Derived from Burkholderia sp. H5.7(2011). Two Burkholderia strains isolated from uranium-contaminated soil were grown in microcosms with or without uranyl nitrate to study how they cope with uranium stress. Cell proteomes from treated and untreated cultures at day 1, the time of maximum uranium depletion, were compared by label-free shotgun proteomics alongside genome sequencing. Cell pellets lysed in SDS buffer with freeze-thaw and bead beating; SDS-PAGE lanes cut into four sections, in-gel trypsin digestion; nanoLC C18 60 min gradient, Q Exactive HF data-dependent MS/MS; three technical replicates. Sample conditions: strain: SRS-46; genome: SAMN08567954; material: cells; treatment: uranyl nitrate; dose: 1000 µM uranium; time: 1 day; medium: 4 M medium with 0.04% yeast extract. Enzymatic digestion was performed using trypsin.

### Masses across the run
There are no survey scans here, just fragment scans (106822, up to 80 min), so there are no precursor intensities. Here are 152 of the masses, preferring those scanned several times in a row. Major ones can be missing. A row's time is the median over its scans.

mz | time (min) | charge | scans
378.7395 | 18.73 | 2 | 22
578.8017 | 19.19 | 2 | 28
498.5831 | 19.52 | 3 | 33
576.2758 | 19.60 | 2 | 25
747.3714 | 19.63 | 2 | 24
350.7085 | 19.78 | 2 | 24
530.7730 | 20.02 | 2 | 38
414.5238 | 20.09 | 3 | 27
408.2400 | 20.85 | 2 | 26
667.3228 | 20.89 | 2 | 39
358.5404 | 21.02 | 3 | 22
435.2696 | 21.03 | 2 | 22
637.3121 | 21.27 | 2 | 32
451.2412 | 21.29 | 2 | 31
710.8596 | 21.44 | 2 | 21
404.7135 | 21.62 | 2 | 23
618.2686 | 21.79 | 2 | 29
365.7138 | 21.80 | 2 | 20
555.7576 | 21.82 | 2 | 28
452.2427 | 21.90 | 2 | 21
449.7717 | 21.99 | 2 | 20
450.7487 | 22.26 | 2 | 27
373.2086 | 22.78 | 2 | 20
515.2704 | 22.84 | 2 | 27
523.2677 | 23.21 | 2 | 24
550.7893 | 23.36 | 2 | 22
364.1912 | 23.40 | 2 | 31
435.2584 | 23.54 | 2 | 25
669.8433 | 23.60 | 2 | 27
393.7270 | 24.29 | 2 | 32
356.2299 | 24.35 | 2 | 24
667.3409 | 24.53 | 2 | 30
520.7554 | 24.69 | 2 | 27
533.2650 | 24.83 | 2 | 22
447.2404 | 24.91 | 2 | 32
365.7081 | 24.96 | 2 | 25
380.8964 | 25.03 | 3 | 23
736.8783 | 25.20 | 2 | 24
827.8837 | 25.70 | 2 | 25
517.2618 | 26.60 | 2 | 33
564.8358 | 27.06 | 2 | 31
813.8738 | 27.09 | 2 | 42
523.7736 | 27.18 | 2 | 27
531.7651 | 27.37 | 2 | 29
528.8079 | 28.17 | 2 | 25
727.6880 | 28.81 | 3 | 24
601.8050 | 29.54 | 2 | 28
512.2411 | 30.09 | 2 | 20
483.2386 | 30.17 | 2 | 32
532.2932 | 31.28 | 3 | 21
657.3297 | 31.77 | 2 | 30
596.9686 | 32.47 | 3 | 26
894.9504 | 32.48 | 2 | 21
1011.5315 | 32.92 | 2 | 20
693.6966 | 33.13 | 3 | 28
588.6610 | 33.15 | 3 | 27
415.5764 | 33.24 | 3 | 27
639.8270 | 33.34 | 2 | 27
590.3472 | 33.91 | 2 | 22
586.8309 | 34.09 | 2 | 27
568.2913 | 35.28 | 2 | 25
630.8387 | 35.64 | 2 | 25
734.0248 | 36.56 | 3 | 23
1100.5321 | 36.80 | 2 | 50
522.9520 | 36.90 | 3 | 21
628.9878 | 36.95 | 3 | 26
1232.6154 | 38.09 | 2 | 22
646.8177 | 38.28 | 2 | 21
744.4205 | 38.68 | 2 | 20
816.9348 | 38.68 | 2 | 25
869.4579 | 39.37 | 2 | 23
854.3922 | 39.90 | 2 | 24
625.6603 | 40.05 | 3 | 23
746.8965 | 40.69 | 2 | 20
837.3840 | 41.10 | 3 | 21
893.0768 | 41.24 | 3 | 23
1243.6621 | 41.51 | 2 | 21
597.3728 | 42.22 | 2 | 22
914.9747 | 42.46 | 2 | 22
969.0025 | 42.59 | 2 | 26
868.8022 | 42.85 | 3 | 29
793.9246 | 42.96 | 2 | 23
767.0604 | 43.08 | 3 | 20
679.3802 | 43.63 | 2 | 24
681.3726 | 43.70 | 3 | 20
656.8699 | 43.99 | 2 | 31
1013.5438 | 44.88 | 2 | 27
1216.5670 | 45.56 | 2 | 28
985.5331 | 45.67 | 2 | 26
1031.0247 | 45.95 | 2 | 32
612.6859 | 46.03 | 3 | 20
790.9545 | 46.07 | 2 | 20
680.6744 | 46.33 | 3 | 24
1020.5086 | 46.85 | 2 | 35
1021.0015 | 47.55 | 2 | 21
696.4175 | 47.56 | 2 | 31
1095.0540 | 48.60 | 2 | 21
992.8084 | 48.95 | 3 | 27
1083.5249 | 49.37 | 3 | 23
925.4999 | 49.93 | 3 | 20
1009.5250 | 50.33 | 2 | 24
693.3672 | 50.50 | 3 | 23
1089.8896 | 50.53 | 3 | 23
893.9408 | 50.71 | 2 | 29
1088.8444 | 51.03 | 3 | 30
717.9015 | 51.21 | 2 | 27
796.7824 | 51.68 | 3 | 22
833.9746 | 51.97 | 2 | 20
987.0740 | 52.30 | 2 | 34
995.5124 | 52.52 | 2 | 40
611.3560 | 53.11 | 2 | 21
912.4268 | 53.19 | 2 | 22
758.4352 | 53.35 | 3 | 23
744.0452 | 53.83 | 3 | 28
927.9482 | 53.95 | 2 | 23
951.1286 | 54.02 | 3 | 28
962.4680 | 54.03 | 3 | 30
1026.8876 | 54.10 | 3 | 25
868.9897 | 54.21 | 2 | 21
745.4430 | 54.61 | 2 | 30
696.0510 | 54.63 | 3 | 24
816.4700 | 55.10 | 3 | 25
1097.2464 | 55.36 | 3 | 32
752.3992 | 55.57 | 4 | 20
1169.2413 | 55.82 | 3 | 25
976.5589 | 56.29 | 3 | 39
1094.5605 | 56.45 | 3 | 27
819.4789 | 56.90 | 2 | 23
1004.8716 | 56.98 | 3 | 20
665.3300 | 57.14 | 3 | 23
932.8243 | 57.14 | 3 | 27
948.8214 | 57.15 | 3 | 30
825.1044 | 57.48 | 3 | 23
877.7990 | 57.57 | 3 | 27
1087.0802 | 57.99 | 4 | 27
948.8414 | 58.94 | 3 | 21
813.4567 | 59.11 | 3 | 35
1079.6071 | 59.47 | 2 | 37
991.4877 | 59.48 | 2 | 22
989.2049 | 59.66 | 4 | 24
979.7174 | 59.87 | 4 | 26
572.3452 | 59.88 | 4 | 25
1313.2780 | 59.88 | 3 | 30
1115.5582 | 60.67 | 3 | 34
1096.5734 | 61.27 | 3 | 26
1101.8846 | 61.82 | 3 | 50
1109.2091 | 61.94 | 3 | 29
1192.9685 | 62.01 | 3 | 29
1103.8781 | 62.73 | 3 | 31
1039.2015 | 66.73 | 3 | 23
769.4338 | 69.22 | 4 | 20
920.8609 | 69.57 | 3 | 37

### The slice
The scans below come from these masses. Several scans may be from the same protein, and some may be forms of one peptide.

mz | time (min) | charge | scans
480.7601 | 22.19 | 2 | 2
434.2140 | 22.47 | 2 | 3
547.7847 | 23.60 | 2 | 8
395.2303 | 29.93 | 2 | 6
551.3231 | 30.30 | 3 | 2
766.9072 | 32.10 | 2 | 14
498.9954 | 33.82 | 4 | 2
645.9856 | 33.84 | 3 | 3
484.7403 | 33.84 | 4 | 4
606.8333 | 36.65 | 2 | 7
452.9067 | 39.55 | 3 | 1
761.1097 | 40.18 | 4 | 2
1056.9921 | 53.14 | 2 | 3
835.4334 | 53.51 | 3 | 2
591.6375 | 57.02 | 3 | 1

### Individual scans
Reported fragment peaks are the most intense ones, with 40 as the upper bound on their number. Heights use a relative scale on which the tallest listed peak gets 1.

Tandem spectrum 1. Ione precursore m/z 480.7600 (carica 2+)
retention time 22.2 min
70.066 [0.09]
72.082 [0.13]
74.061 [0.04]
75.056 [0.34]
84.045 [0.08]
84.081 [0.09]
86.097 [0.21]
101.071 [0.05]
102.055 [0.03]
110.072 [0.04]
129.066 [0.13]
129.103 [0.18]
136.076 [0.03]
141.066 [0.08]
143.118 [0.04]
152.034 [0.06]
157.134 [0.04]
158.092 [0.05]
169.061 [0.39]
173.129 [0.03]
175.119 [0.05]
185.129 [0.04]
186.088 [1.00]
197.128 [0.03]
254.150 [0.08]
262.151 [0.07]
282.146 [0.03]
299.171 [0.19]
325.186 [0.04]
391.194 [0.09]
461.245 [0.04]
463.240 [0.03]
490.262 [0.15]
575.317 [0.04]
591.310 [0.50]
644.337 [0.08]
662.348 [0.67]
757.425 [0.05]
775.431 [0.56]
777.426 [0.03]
Best match: [Carbamyl]-AALATVERS (0.75); alternatively something else (0.25)
Source protein: Ribulose-phosphate 3-epimerase (rpe, A0AAE8NH72, Burkholderia cepacia), if the peptide is right
Ions assigned: b2 186.088; y6 662.348; y7 775.431; y5 591.310; Imm-L/I 86.097; b3 299.171; y4 490.262; Imm-V 72.082; y3 391.194; y6-H2O 644.337; Imm-E-H2O 84.045; y2 262.151; a2 158.092; y7-H2O 757.425; int. AL 185.129; int. AL-CO 157.134; Imm-T 74.061; Imm-E 102.055

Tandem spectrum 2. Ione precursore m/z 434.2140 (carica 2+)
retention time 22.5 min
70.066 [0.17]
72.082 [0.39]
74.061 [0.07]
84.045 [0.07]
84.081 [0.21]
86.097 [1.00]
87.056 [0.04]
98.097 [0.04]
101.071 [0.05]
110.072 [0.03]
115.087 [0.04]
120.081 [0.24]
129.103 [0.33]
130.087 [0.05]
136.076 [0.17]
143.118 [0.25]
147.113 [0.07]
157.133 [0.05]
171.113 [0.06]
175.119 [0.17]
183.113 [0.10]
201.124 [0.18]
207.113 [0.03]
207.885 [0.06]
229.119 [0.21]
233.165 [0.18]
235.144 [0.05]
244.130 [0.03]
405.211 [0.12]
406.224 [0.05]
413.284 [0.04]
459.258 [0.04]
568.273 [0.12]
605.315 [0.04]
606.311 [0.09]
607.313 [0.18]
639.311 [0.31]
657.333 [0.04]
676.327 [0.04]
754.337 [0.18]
Best match: IDAYTER (0.99)
Source protein: Ribulose-phosphate 3-epimerase (rpe, A0AAE8NH72, Burkholderia cepacia)
Ions assigned: Imm-L/I 86.097; y5 639.311; b2 229.119; y6 754.337; a2 201.124; Imm-Y 136.076; y1 175.119; y4 568.273; y3 405.211; Imm-T 74.061; Imm-E-H2O 84.045

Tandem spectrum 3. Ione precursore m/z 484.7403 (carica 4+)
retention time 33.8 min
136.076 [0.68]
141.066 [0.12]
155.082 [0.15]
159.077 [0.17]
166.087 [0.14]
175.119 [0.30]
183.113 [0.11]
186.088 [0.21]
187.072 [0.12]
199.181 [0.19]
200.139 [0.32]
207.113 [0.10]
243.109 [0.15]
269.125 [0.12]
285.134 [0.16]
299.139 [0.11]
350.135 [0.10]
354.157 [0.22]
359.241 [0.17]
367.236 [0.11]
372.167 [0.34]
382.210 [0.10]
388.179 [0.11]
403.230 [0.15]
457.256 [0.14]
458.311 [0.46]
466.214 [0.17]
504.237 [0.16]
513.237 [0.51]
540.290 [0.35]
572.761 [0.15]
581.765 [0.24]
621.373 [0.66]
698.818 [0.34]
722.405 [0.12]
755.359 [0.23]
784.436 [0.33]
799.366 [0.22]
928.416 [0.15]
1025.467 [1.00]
Best match: AGANLISFHPEGSDHIDR (0.99)
Source protein: a variant or close relative of Ribulose-phosphate 3-epimerase (rpe, A0AAE8NH72, Burkholderia cepacia)
Ions assigned: y9 1025.467; y9^2 513.237; y4 540.290; int. SFH 372.167; y1 175.119; y10^2 581.765; y13^2 755.359; int. SFH-H2O 354.157; y7 799.366; int. AN 186.088; int. EG-CO 159.077; y12^3 466.214; y9-H2O^2 504.237; int. FH 285.134; int. GAN 243.109; y3 403.230; y10-H2O^2 572.761; y8 928.416; int. EG 187.072; y10^3 388.179

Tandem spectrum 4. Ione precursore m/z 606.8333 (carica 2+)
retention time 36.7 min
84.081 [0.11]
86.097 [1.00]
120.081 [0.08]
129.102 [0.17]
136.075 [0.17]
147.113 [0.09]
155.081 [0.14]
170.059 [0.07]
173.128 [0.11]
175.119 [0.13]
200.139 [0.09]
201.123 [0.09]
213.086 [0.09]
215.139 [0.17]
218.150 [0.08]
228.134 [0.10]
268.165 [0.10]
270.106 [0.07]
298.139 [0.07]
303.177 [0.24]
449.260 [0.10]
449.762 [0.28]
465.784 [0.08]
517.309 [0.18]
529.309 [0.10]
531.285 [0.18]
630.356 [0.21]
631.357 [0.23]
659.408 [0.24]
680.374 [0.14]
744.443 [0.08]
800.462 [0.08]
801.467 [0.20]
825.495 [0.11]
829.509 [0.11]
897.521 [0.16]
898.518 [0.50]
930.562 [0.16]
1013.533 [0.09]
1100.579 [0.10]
Best match: LSDPGLVLDGAR (0.50); alternatively ISDPGLVLDGAR (0.50)
Leucine and isoleucine cannot be told apart here.
Source protein: Tol-Pal system protein TolQ (tolQ, A0AA89CD20, Burkholderia cepacia)
Ions assigned (best match): Imm-L/I 86.097; y3 303.177; y6 630.356; y5 531.285; y9 897.521; y1 175.119; a2 173.128; int. PGL 268.165; y9^2 449.260; b2 201.123; y8 800.462; b3-H2O 298.139; int. DPG 270.106

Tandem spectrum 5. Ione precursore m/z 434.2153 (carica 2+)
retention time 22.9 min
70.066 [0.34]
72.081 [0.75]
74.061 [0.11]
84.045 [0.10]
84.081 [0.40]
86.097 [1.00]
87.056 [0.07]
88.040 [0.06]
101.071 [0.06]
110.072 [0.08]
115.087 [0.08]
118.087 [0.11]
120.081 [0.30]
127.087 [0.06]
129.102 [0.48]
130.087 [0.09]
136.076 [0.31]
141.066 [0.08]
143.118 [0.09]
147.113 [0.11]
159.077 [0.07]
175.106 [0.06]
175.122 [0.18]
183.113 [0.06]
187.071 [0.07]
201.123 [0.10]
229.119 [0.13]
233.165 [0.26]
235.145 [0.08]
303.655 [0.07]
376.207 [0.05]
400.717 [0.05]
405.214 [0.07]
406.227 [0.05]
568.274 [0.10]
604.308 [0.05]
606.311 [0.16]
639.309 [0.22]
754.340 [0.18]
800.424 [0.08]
The same precursor as scan 2 and at about the same time. Shared peaks include scan 2's b2, y1, y3, y4, y5 and y6.
Best match: IDAYTER (0.99)
Source protein: Ribulose-phosphate 3-epimerase (rpe, A0AAE8NH72, Burkholderia cepacia)
Ions assigned: Imm-L/I 86.097; Imm-Y 136.076; y5 639.309; y6 754.340; y1 175.122; b2 229.119; Imm-T 74.061; a2 201.123; Imm-E-H2O 84.045; y4 568.274; y3 405.214; Imm-D 88.040

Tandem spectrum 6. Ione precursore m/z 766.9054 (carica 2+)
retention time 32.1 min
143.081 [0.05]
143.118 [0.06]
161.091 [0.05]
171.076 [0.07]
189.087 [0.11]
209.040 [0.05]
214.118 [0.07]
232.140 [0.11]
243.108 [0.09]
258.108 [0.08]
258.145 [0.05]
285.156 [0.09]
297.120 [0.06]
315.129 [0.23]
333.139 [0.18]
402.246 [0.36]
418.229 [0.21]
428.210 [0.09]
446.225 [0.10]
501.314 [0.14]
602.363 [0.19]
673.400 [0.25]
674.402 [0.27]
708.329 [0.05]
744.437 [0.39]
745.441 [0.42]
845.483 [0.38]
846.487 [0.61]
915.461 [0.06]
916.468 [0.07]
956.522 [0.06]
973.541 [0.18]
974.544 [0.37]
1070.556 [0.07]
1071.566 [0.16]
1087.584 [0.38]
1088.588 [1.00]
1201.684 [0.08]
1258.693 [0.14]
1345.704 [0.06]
Best match: unknown

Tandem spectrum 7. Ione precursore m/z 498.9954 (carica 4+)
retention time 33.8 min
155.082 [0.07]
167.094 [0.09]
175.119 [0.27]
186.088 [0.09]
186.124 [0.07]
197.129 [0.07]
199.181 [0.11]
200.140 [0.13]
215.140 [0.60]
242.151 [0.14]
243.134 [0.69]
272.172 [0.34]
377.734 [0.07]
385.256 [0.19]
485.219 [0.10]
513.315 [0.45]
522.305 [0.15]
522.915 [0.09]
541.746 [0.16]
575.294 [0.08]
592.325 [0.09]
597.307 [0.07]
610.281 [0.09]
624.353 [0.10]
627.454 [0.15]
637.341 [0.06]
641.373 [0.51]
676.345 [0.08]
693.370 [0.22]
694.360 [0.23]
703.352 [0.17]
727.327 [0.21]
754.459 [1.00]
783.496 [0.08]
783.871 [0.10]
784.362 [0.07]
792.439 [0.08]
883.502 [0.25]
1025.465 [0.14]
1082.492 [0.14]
Best match: AGANLISFHPEGSDH[Carbamidomethyl]IDR (0.25); alternatively AGANLISFHPEGSDHID[Carbamidomethyl]R (0.10); alternatively something else (0.65)
The fragments leave the site open.
Source protein: a variant or close relative of Ribulose-phosphate 3-epimerase (rpe, A0AAE8NH72, Burkholderia cepacia), if the peptide is right
Ions assigned (best match): y1 175.119; y12^2 727.327; y9^2 541.746; b6-H2O 522.305; y9 1082.492; y13^2 783.871; y12^3 485.219; y10^2 610.281; y13^3 522.915; y4 597.307

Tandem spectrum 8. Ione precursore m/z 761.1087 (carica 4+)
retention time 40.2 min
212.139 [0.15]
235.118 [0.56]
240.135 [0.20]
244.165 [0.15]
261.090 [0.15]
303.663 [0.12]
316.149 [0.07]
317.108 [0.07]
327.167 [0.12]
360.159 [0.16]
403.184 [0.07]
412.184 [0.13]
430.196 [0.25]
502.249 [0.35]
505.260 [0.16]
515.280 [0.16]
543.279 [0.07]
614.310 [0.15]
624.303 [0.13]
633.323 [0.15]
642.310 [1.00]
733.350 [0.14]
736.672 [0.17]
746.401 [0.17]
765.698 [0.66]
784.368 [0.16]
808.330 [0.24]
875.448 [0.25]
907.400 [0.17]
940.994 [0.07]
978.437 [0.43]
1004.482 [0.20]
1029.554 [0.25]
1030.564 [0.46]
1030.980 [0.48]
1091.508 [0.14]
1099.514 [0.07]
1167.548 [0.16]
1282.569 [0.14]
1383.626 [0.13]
Best match: no confident match

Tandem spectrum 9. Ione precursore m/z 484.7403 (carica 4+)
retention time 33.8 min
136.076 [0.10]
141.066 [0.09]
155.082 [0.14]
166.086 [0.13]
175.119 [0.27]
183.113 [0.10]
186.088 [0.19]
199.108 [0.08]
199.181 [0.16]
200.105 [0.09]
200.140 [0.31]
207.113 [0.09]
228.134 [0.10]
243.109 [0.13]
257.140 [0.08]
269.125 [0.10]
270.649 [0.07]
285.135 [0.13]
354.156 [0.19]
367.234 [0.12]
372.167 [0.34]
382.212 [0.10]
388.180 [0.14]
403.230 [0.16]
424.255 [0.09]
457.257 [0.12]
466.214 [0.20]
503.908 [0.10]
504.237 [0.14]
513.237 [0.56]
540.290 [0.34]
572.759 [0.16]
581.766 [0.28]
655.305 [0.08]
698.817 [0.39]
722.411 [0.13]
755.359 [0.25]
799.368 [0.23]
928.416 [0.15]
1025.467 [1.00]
Same precursor as scan 3 and at about the same time. Shared peaks include that scan's y7, y8, y9, y9^2, y10^2, y10^3, y12^3 and y13^2.
Best match: AGANLISFHPEGSDHIDR (0.99)
Source protein: a variant or close relative of Ribulose-phosphate 3-epimerase (rpe, A0AAE8NH72, Burkholderia cepacia)
Ions assigned: y9 1025.467; y9^2 513.237; y4 540.290; int. SFH 372.167; int. NL-CO 200.140; y10^2 581.766; y1 175.119; y13^2 755.359; y7 799.368; y12^3 466.214; int. AN 186.088; int. SFH-H2O 354.156; y3 403.230; y10-H2O^2 572.759; y8 928.416; y10^3 388.180; int. FH 285.135; int. GAN 243.109; y13^3 503.908; int. NL 228.134; b3 200.105; int. FH-CO 257.140; y4^2 270.649

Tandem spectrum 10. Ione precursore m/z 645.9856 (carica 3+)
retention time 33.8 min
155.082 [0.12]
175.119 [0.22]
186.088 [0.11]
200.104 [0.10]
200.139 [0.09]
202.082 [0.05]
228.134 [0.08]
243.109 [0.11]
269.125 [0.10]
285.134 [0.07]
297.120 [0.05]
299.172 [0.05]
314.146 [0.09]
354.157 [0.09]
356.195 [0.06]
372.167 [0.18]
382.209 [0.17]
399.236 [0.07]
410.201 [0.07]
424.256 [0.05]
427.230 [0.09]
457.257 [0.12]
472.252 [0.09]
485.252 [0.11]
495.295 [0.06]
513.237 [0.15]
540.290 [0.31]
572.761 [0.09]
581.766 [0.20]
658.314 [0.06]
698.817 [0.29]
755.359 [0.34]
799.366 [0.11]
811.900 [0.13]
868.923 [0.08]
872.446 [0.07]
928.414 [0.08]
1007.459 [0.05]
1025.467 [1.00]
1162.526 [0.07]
The same neutral mass as scan 3, at another charge and at about the same time. The peaks in common include scan 3's y1, y4, y7, y8, y9, y9^2, y10^2 and y13^2.
Best match: AGANLISFHPEGSDHIDR (0.99)
Source protein: a variant or close relative of Ribulose-phosphate 3-epimerase (rpe, A0AAE8NH72, Burkholderia cepacia)
Ions assigned: y9 1025.467; y13^2 755.359; y4 540.290; y1 175.119; y10^2 581.766; int. SFH 372.167; y9^2 513.237; y14^2 811.900; int. ISFH 485.252; int. GAN 243.109; int. AN 186.088; y7 799.366; b3 200.104; int. NL-CO 200.139; b4 314.146; b5 427.230; y10-H2O^2 572.761; int. SFH-H2O 354.157; int. NL 228.134; y8 928.414; y15^2 868.923; b5-NH3 410.201; y10 1162.526; a5 399.236; int. FH 285.134; int. GANL 356.195; y9-H2O 1007.459; b4-NH3 297.120; int. ANL 299.172

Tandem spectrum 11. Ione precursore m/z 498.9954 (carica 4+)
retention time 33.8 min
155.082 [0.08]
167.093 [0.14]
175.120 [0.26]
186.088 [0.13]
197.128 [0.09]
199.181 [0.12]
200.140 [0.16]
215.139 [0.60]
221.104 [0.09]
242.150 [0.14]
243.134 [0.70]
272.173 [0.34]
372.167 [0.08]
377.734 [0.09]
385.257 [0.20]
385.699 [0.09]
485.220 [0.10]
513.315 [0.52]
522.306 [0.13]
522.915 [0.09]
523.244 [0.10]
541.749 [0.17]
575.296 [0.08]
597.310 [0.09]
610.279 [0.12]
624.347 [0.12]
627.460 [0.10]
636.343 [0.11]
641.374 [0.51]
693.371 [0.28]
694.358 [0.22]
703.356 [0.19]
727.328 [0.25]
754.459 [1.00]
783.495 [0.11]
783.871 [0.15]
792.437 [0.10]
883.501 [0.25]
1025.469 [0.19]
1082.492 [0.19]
Best match: AGANLISFHPEGSDH[Carbamidomethyl]IDR (0.25); alternatively AGANLISFHPEGSDHID[Carbamidomethyl]R (0.10); alternatively something else (0.65)
The fragments leave the site open.
Source protein: a variant or close relative of Ribulose-phosphate 3-epimerase (rpe, A0AAE8NH72, Burkholderia cepacia), if the peptide is right
Ions assigned (best match): y1 175.120; y12^2 727.328; y9 1082.492; y9^2 541.749; y13^2 783.871; b6-H2O 522.306; y10^2 610.279; y12^3 485.220; y13^3 522.915; y4 597.310

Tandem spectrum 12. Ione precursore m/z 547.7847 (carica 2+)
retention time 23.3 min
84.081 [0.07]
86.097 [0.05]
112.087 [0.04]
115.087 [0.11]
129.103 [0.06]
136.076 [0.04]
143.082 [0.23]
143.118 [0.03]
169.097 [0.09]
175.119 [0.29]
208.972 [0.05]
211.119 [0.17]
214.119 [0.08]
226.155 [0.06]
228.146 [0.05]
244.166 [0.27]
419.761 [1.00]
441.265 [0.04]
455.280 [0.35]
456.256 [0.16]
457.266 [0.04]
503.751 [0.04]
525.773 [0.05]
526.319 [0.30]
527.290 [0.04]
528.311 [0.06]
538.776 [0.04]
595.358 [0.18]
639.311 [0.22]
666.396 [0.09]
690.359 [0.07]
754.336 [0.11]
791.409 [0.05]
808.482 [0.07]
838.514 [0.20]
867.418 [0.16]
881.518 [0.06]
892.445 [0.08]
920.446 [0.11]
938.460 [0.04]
Compared with scan 5, this peptide measures about 227.14 Da heavier. Recurring here: scan 5's y1, y5 and y6. Shifted by that mass: that scan's b2 to 456.256 (b4 here).
Best match: ARIDAYTER (0.99)
Source protein: Ribulose-phosphate 3-epimerase (rpe, A0AAE8NH72, Burkholderia cepacia)
Ions assigned: y1 175.119; y5 639.311; b2-NH3 211.119; b4 456.256; y7 867.418; b8 920.446; y6 754.336; b6 690.359; b7 791.409; b2 228.146; Imm-L/I 86.097; Imm-R-NH3 112.087; parent-H2O^2 538.776; y8-NH3^2 503.751; b5 527.290; Imm-Y 136.076

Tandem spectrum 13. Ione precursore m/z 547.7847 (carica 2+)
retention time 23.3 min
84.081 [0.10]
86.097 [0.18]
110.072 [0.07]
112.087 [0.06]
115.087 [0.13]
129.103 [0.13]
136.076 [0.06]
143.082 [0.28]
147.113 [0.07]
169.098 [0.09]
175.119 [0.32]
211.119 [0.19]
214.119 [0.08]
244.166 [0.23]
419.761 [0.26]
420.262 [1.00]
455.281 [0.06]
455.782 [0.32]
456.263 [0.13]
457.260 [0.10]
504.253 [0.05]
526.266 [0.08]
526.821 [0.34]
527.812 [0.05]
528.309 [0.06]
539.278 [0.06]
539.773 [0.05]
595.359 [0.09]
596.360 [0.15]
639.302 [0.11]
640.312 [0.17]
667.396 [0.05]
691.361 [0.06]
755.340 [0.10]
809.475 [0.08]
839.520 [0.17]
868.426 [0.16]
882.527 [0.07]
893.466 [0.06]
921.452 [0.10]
The same precursor as scan 12 and at about the same time. Shared peaks include that scan's b4, y1 and y5.
Best match: ARIDAYTER (0.90)
Source protein: Ribulose-phosphate 3-epimerase (rpe, A0AAE8NH72, Burkholderia cepacia)
Ions assigned: y1 175.119; b2-NH3 211.119; Imm-L/I 86.097; b4 456.263; y5 639.302; Imm-Y 136.076; Imm-R-NH3 112.087; parent-NH3^2 539.278

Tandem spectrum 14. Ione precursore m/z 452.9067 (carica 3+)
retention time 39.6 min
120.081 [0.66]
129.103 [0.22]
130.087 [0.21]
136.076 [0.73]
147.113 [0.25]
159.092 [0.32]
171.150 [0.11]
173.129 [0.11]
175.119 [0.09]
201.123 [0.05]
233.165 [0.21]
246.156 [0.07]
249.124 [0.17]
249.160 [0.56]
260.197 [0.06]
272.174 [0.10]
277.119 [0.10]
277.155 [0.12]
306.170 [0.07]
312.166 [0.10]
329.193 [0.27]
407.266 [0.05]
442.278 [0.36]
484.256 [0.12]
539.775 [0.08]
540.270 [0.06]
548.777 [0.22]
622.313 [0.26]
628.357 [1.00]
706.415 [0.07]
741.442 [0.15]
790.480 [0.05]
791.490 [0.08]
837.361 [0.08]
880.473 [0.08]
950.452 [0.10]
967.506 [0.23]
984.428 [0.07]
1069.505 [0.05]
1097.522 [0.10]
Best match: IFESGMREFLK (0.99)
Source protein: Tol-Pal system protein TolQ (tolQ, A0AA89CD20, Burkholderia cepacia)
Ions assigned: Imm-F 120.081; y10^2 622.313; y1 147.113; y8 967.506; y9^2 548.777; y1-H2O 129.103; a2 233.165; y1-NH3 130.087; y8^2 484.256; y7 880.473; y9-H2O^2 539.775; y2 260.197; y9-NH3^2 540.270; y3 407.266

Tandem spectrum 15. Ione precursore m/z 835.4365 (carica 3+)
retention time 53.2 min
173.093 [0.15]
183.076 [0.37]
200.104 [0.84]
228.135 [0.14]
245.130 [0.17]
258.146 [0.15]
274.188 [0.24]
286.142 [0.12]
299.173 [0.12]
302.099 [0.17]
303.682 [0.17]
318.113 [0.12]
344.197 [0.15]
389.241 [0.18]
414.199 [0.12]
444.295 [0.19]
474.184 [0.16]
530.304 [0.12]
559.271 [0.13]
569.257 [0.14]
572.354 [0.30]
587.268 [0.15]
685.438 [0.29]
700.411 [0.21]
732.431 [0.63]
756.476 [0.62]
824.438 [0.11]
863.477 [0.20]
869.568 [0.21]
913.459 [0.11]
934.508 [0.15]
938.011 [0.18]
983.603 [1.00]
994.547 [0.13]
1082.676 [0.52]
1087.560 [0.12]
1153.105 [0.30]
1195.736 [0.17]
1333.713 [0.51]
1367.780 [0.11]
Best match: AQMDAINIADKPEDFIPFVLEK (0.90)
Source protein: Magnesium and cobalt efflux protein CorC (VL15_01505, A0A0J5XGB4, Burkholderia cepacia)
Ions assigned: b2 200.104; y6 732.431; y11 1333.713; b2-NH3 183.076; y20^2 1153.105; y3 389.241; y16^2 938.011; y2-H2O 258.146; int. PFV 344.197; y17^2 994.547; int. AIN 299.173; int. DAIN 414.199; int. MDA 318.113; y19^2 1087.560; y14^2 824.438

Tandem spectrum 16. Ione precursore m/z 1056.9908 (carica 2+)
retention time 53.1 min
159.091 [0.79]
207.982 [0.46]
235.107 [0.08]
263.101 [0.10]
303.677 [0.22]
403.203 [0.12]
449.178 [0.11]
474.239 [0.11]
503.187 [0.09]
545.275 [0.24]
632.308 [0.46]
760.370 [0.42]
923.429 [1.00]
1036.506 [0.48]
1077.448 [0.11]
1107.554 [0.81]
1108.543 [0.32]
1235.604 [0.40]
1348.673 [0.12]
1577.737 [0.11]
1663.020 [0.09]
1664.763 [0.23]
Best match: DFWSGGDLQALYQSAANNR (0.99)
Source protein: Tol-Pal system protein TolQ (tolQ, A0AA89CD20, Burkholderia cepacia)
Ions assigned: y8 923.429; y10 1107.554; Imm-W 159.091; y9 1036.506; y6 632.308; y7 760.370; y11 1235.604; y5 545.275; y16 1664.763; y3 403.203; y12 1348.673; y15 1577.737; y4 474.239; b10 1077.448; b3 449.178; b2 263.101; a2 235.107

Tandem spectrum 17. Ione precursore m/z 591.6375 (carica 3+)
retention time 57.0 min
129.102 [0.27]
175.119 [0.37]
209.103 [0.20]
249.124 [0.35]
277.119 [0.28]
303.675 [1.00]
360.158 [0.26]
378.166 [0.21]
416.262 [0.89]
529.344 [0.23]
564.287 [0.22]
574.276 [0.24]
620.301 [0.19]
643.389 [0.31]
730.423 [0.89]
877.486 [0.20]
Best match: FETFIEEFSNILQR (0.99)
Source protein: Tol-Pal system protein TolQ (tolQ, A0AA89CD20, Burkholderia cepacia)
Ions assigned: y6 730.423; y3 416.262; y1 175.119; a2 249.124; y5 643.389; b2 277.119; b3-H2O 360.158; y4 529.344; b3 378.166; y7 877.486

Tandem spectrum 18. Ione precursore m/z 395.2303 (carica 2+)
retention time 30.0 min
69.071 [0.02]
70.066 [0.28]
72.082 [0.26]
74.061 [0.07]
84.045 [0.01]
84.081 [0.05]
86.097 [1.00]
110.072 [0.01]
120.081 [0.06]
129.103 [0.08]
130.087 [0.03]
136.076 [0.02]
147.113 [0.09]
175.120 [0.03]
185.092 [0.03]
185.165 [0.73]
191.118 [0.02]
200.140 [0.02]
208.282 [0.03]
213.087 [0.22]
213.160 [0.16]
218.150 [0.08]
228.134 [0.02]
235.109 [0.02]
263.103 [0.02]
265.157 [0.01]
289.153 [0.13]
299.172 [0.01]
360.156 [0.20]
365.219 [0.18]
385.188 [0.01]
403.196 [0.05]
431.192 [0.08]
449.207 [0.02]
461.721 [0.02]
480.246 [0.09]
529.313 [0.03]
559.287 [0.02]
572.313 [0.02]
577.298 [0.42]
Best match: IVPDFAK (0.99)
Source protein: Ribulose-phosphate 3-epimerase (rpe, A0AAE8NH72, Burkholderia cepacia)
Ions assigned: Imm-L/I 86.097; a2 185.165; y5 577.298; Imm-P 70.066; Imm-V 72.082; int. PD 213.087; int. PDF 360.156; y3 365.219; b2 213.160; y5^2 289.153; y1 147.113; y4 480.246; y1-H2O 129.103; int. PDFA 431.192; y2 218.150; Imm-F 120.081; Imm-K-NH3 84.081; y1-NH3 130.087; int. PD-CO 185.092; y2-H2O 200.140; int. DF-CO 235.109; y5-H2O 559.287; b5 572.313; int. DF 263.103

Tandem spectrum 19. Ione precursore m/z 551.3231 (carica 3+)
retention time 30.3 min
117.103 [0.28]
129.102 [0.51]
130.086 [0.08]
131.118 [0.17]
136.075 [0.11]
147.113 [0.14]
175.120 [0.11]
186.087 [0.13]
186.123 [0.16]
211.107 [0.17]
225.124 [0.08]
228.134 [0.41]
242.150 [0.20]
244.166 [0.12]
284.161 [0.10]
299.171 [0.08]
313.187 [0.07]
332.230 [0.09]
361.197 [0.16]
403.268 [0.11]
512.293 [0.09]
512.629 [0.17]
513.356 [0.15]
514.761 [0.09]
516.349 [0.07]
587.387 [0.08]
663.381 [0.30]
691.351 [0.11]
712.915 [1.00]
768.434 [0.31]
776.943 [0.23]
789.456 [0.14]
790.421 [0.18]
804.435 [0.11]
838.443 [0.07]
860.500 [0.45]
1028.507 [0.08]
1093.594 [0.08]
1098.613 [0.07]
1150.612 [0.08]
Best match: QVTNGAQPLGAVIAK[Carbamidomethyl]K (0.40); alternatively something else (0.60)
Source protein: Aspartate aminotransferase family protein (BW685_20065, A0A1R1J8H6, Burkholderia ubonensis), if the peptide is right
Ions assigned: y14^2 712.915; y1-H2O 129.102; b2 228.134; int. LGA 242.150; b2-NH3 211.107; y1 147.113; y3 403.268; y2 332.230; y1-NH3 130.086; y4 516.349

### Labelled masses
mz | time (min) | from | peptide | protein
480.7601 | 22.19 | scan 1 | [Carbamyl]-AALATVERS (uncertain) | rpe, if the peptide is right
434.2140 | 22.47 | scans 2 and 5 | IDAYTER | rpe
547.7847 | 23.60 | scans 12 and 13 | ARIDAYTER | rpe
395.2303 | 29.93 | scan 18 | IVPDFAK | rpe
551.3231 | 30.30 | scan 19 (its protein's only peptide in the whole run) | QVTNGAQPLGAVIAK[Carbamidomethyl]K (only a guess) | Aspartate aminotransferase family protein (A0A1R1J8H6), if the peptide is right (rests on one peptide)
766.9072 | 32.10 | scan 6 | no label | -
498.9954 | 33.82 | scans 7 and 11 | AGANLISFHPEGSDH[Carbamidomethyl]IDR (only a guess) | a variant or close relative of rpe, if the peptide is right
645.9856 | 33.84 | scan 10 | AGANLISFHPEGSDHIDR | a variant or close relative of rpe
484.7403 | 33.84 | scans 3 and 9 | AGANLISFHPEGSDHIDR | a variant or close relative of rpe
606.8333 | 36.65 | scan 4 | LSDPGLVLDGAR (I or L uncertain) | tolQ
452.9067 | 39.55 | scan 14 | IFESGMREFLK | tolQ
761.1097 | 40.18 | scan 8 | no label | -
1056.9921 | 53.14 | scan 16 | DFWSGGDLQALYQSAANNR | tolQ
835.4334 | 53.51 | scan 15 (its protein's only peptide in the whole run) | AQMDAINIADKPEDFIPFVLEK | Magnesium and cobalt efflux protein CorC (A0A0J5XGB4) (rests on one peptide)
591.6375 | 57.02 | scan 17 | FETFIEEFSNILQR | tolQ

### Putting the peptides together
- Scans 2, 3, 5, 9, 10, 12, 13 and 18: 4 peptides of Ribulose-phosphate 3-epimerase (rpe, A0AAE8NH72, Burkholderia cepacia) or of its close relatives. Scans 1, 7 and 11 may belong here too.
- Scans 4, 14, 16 and 17: 4 peptides of Tol-Pal system protein TolQ (tolQ, A0AA89CD20, Burkholderia cepacia). These scans cover residues 58-76, 85-95, 101-112 and 209-222 of its 225 residues.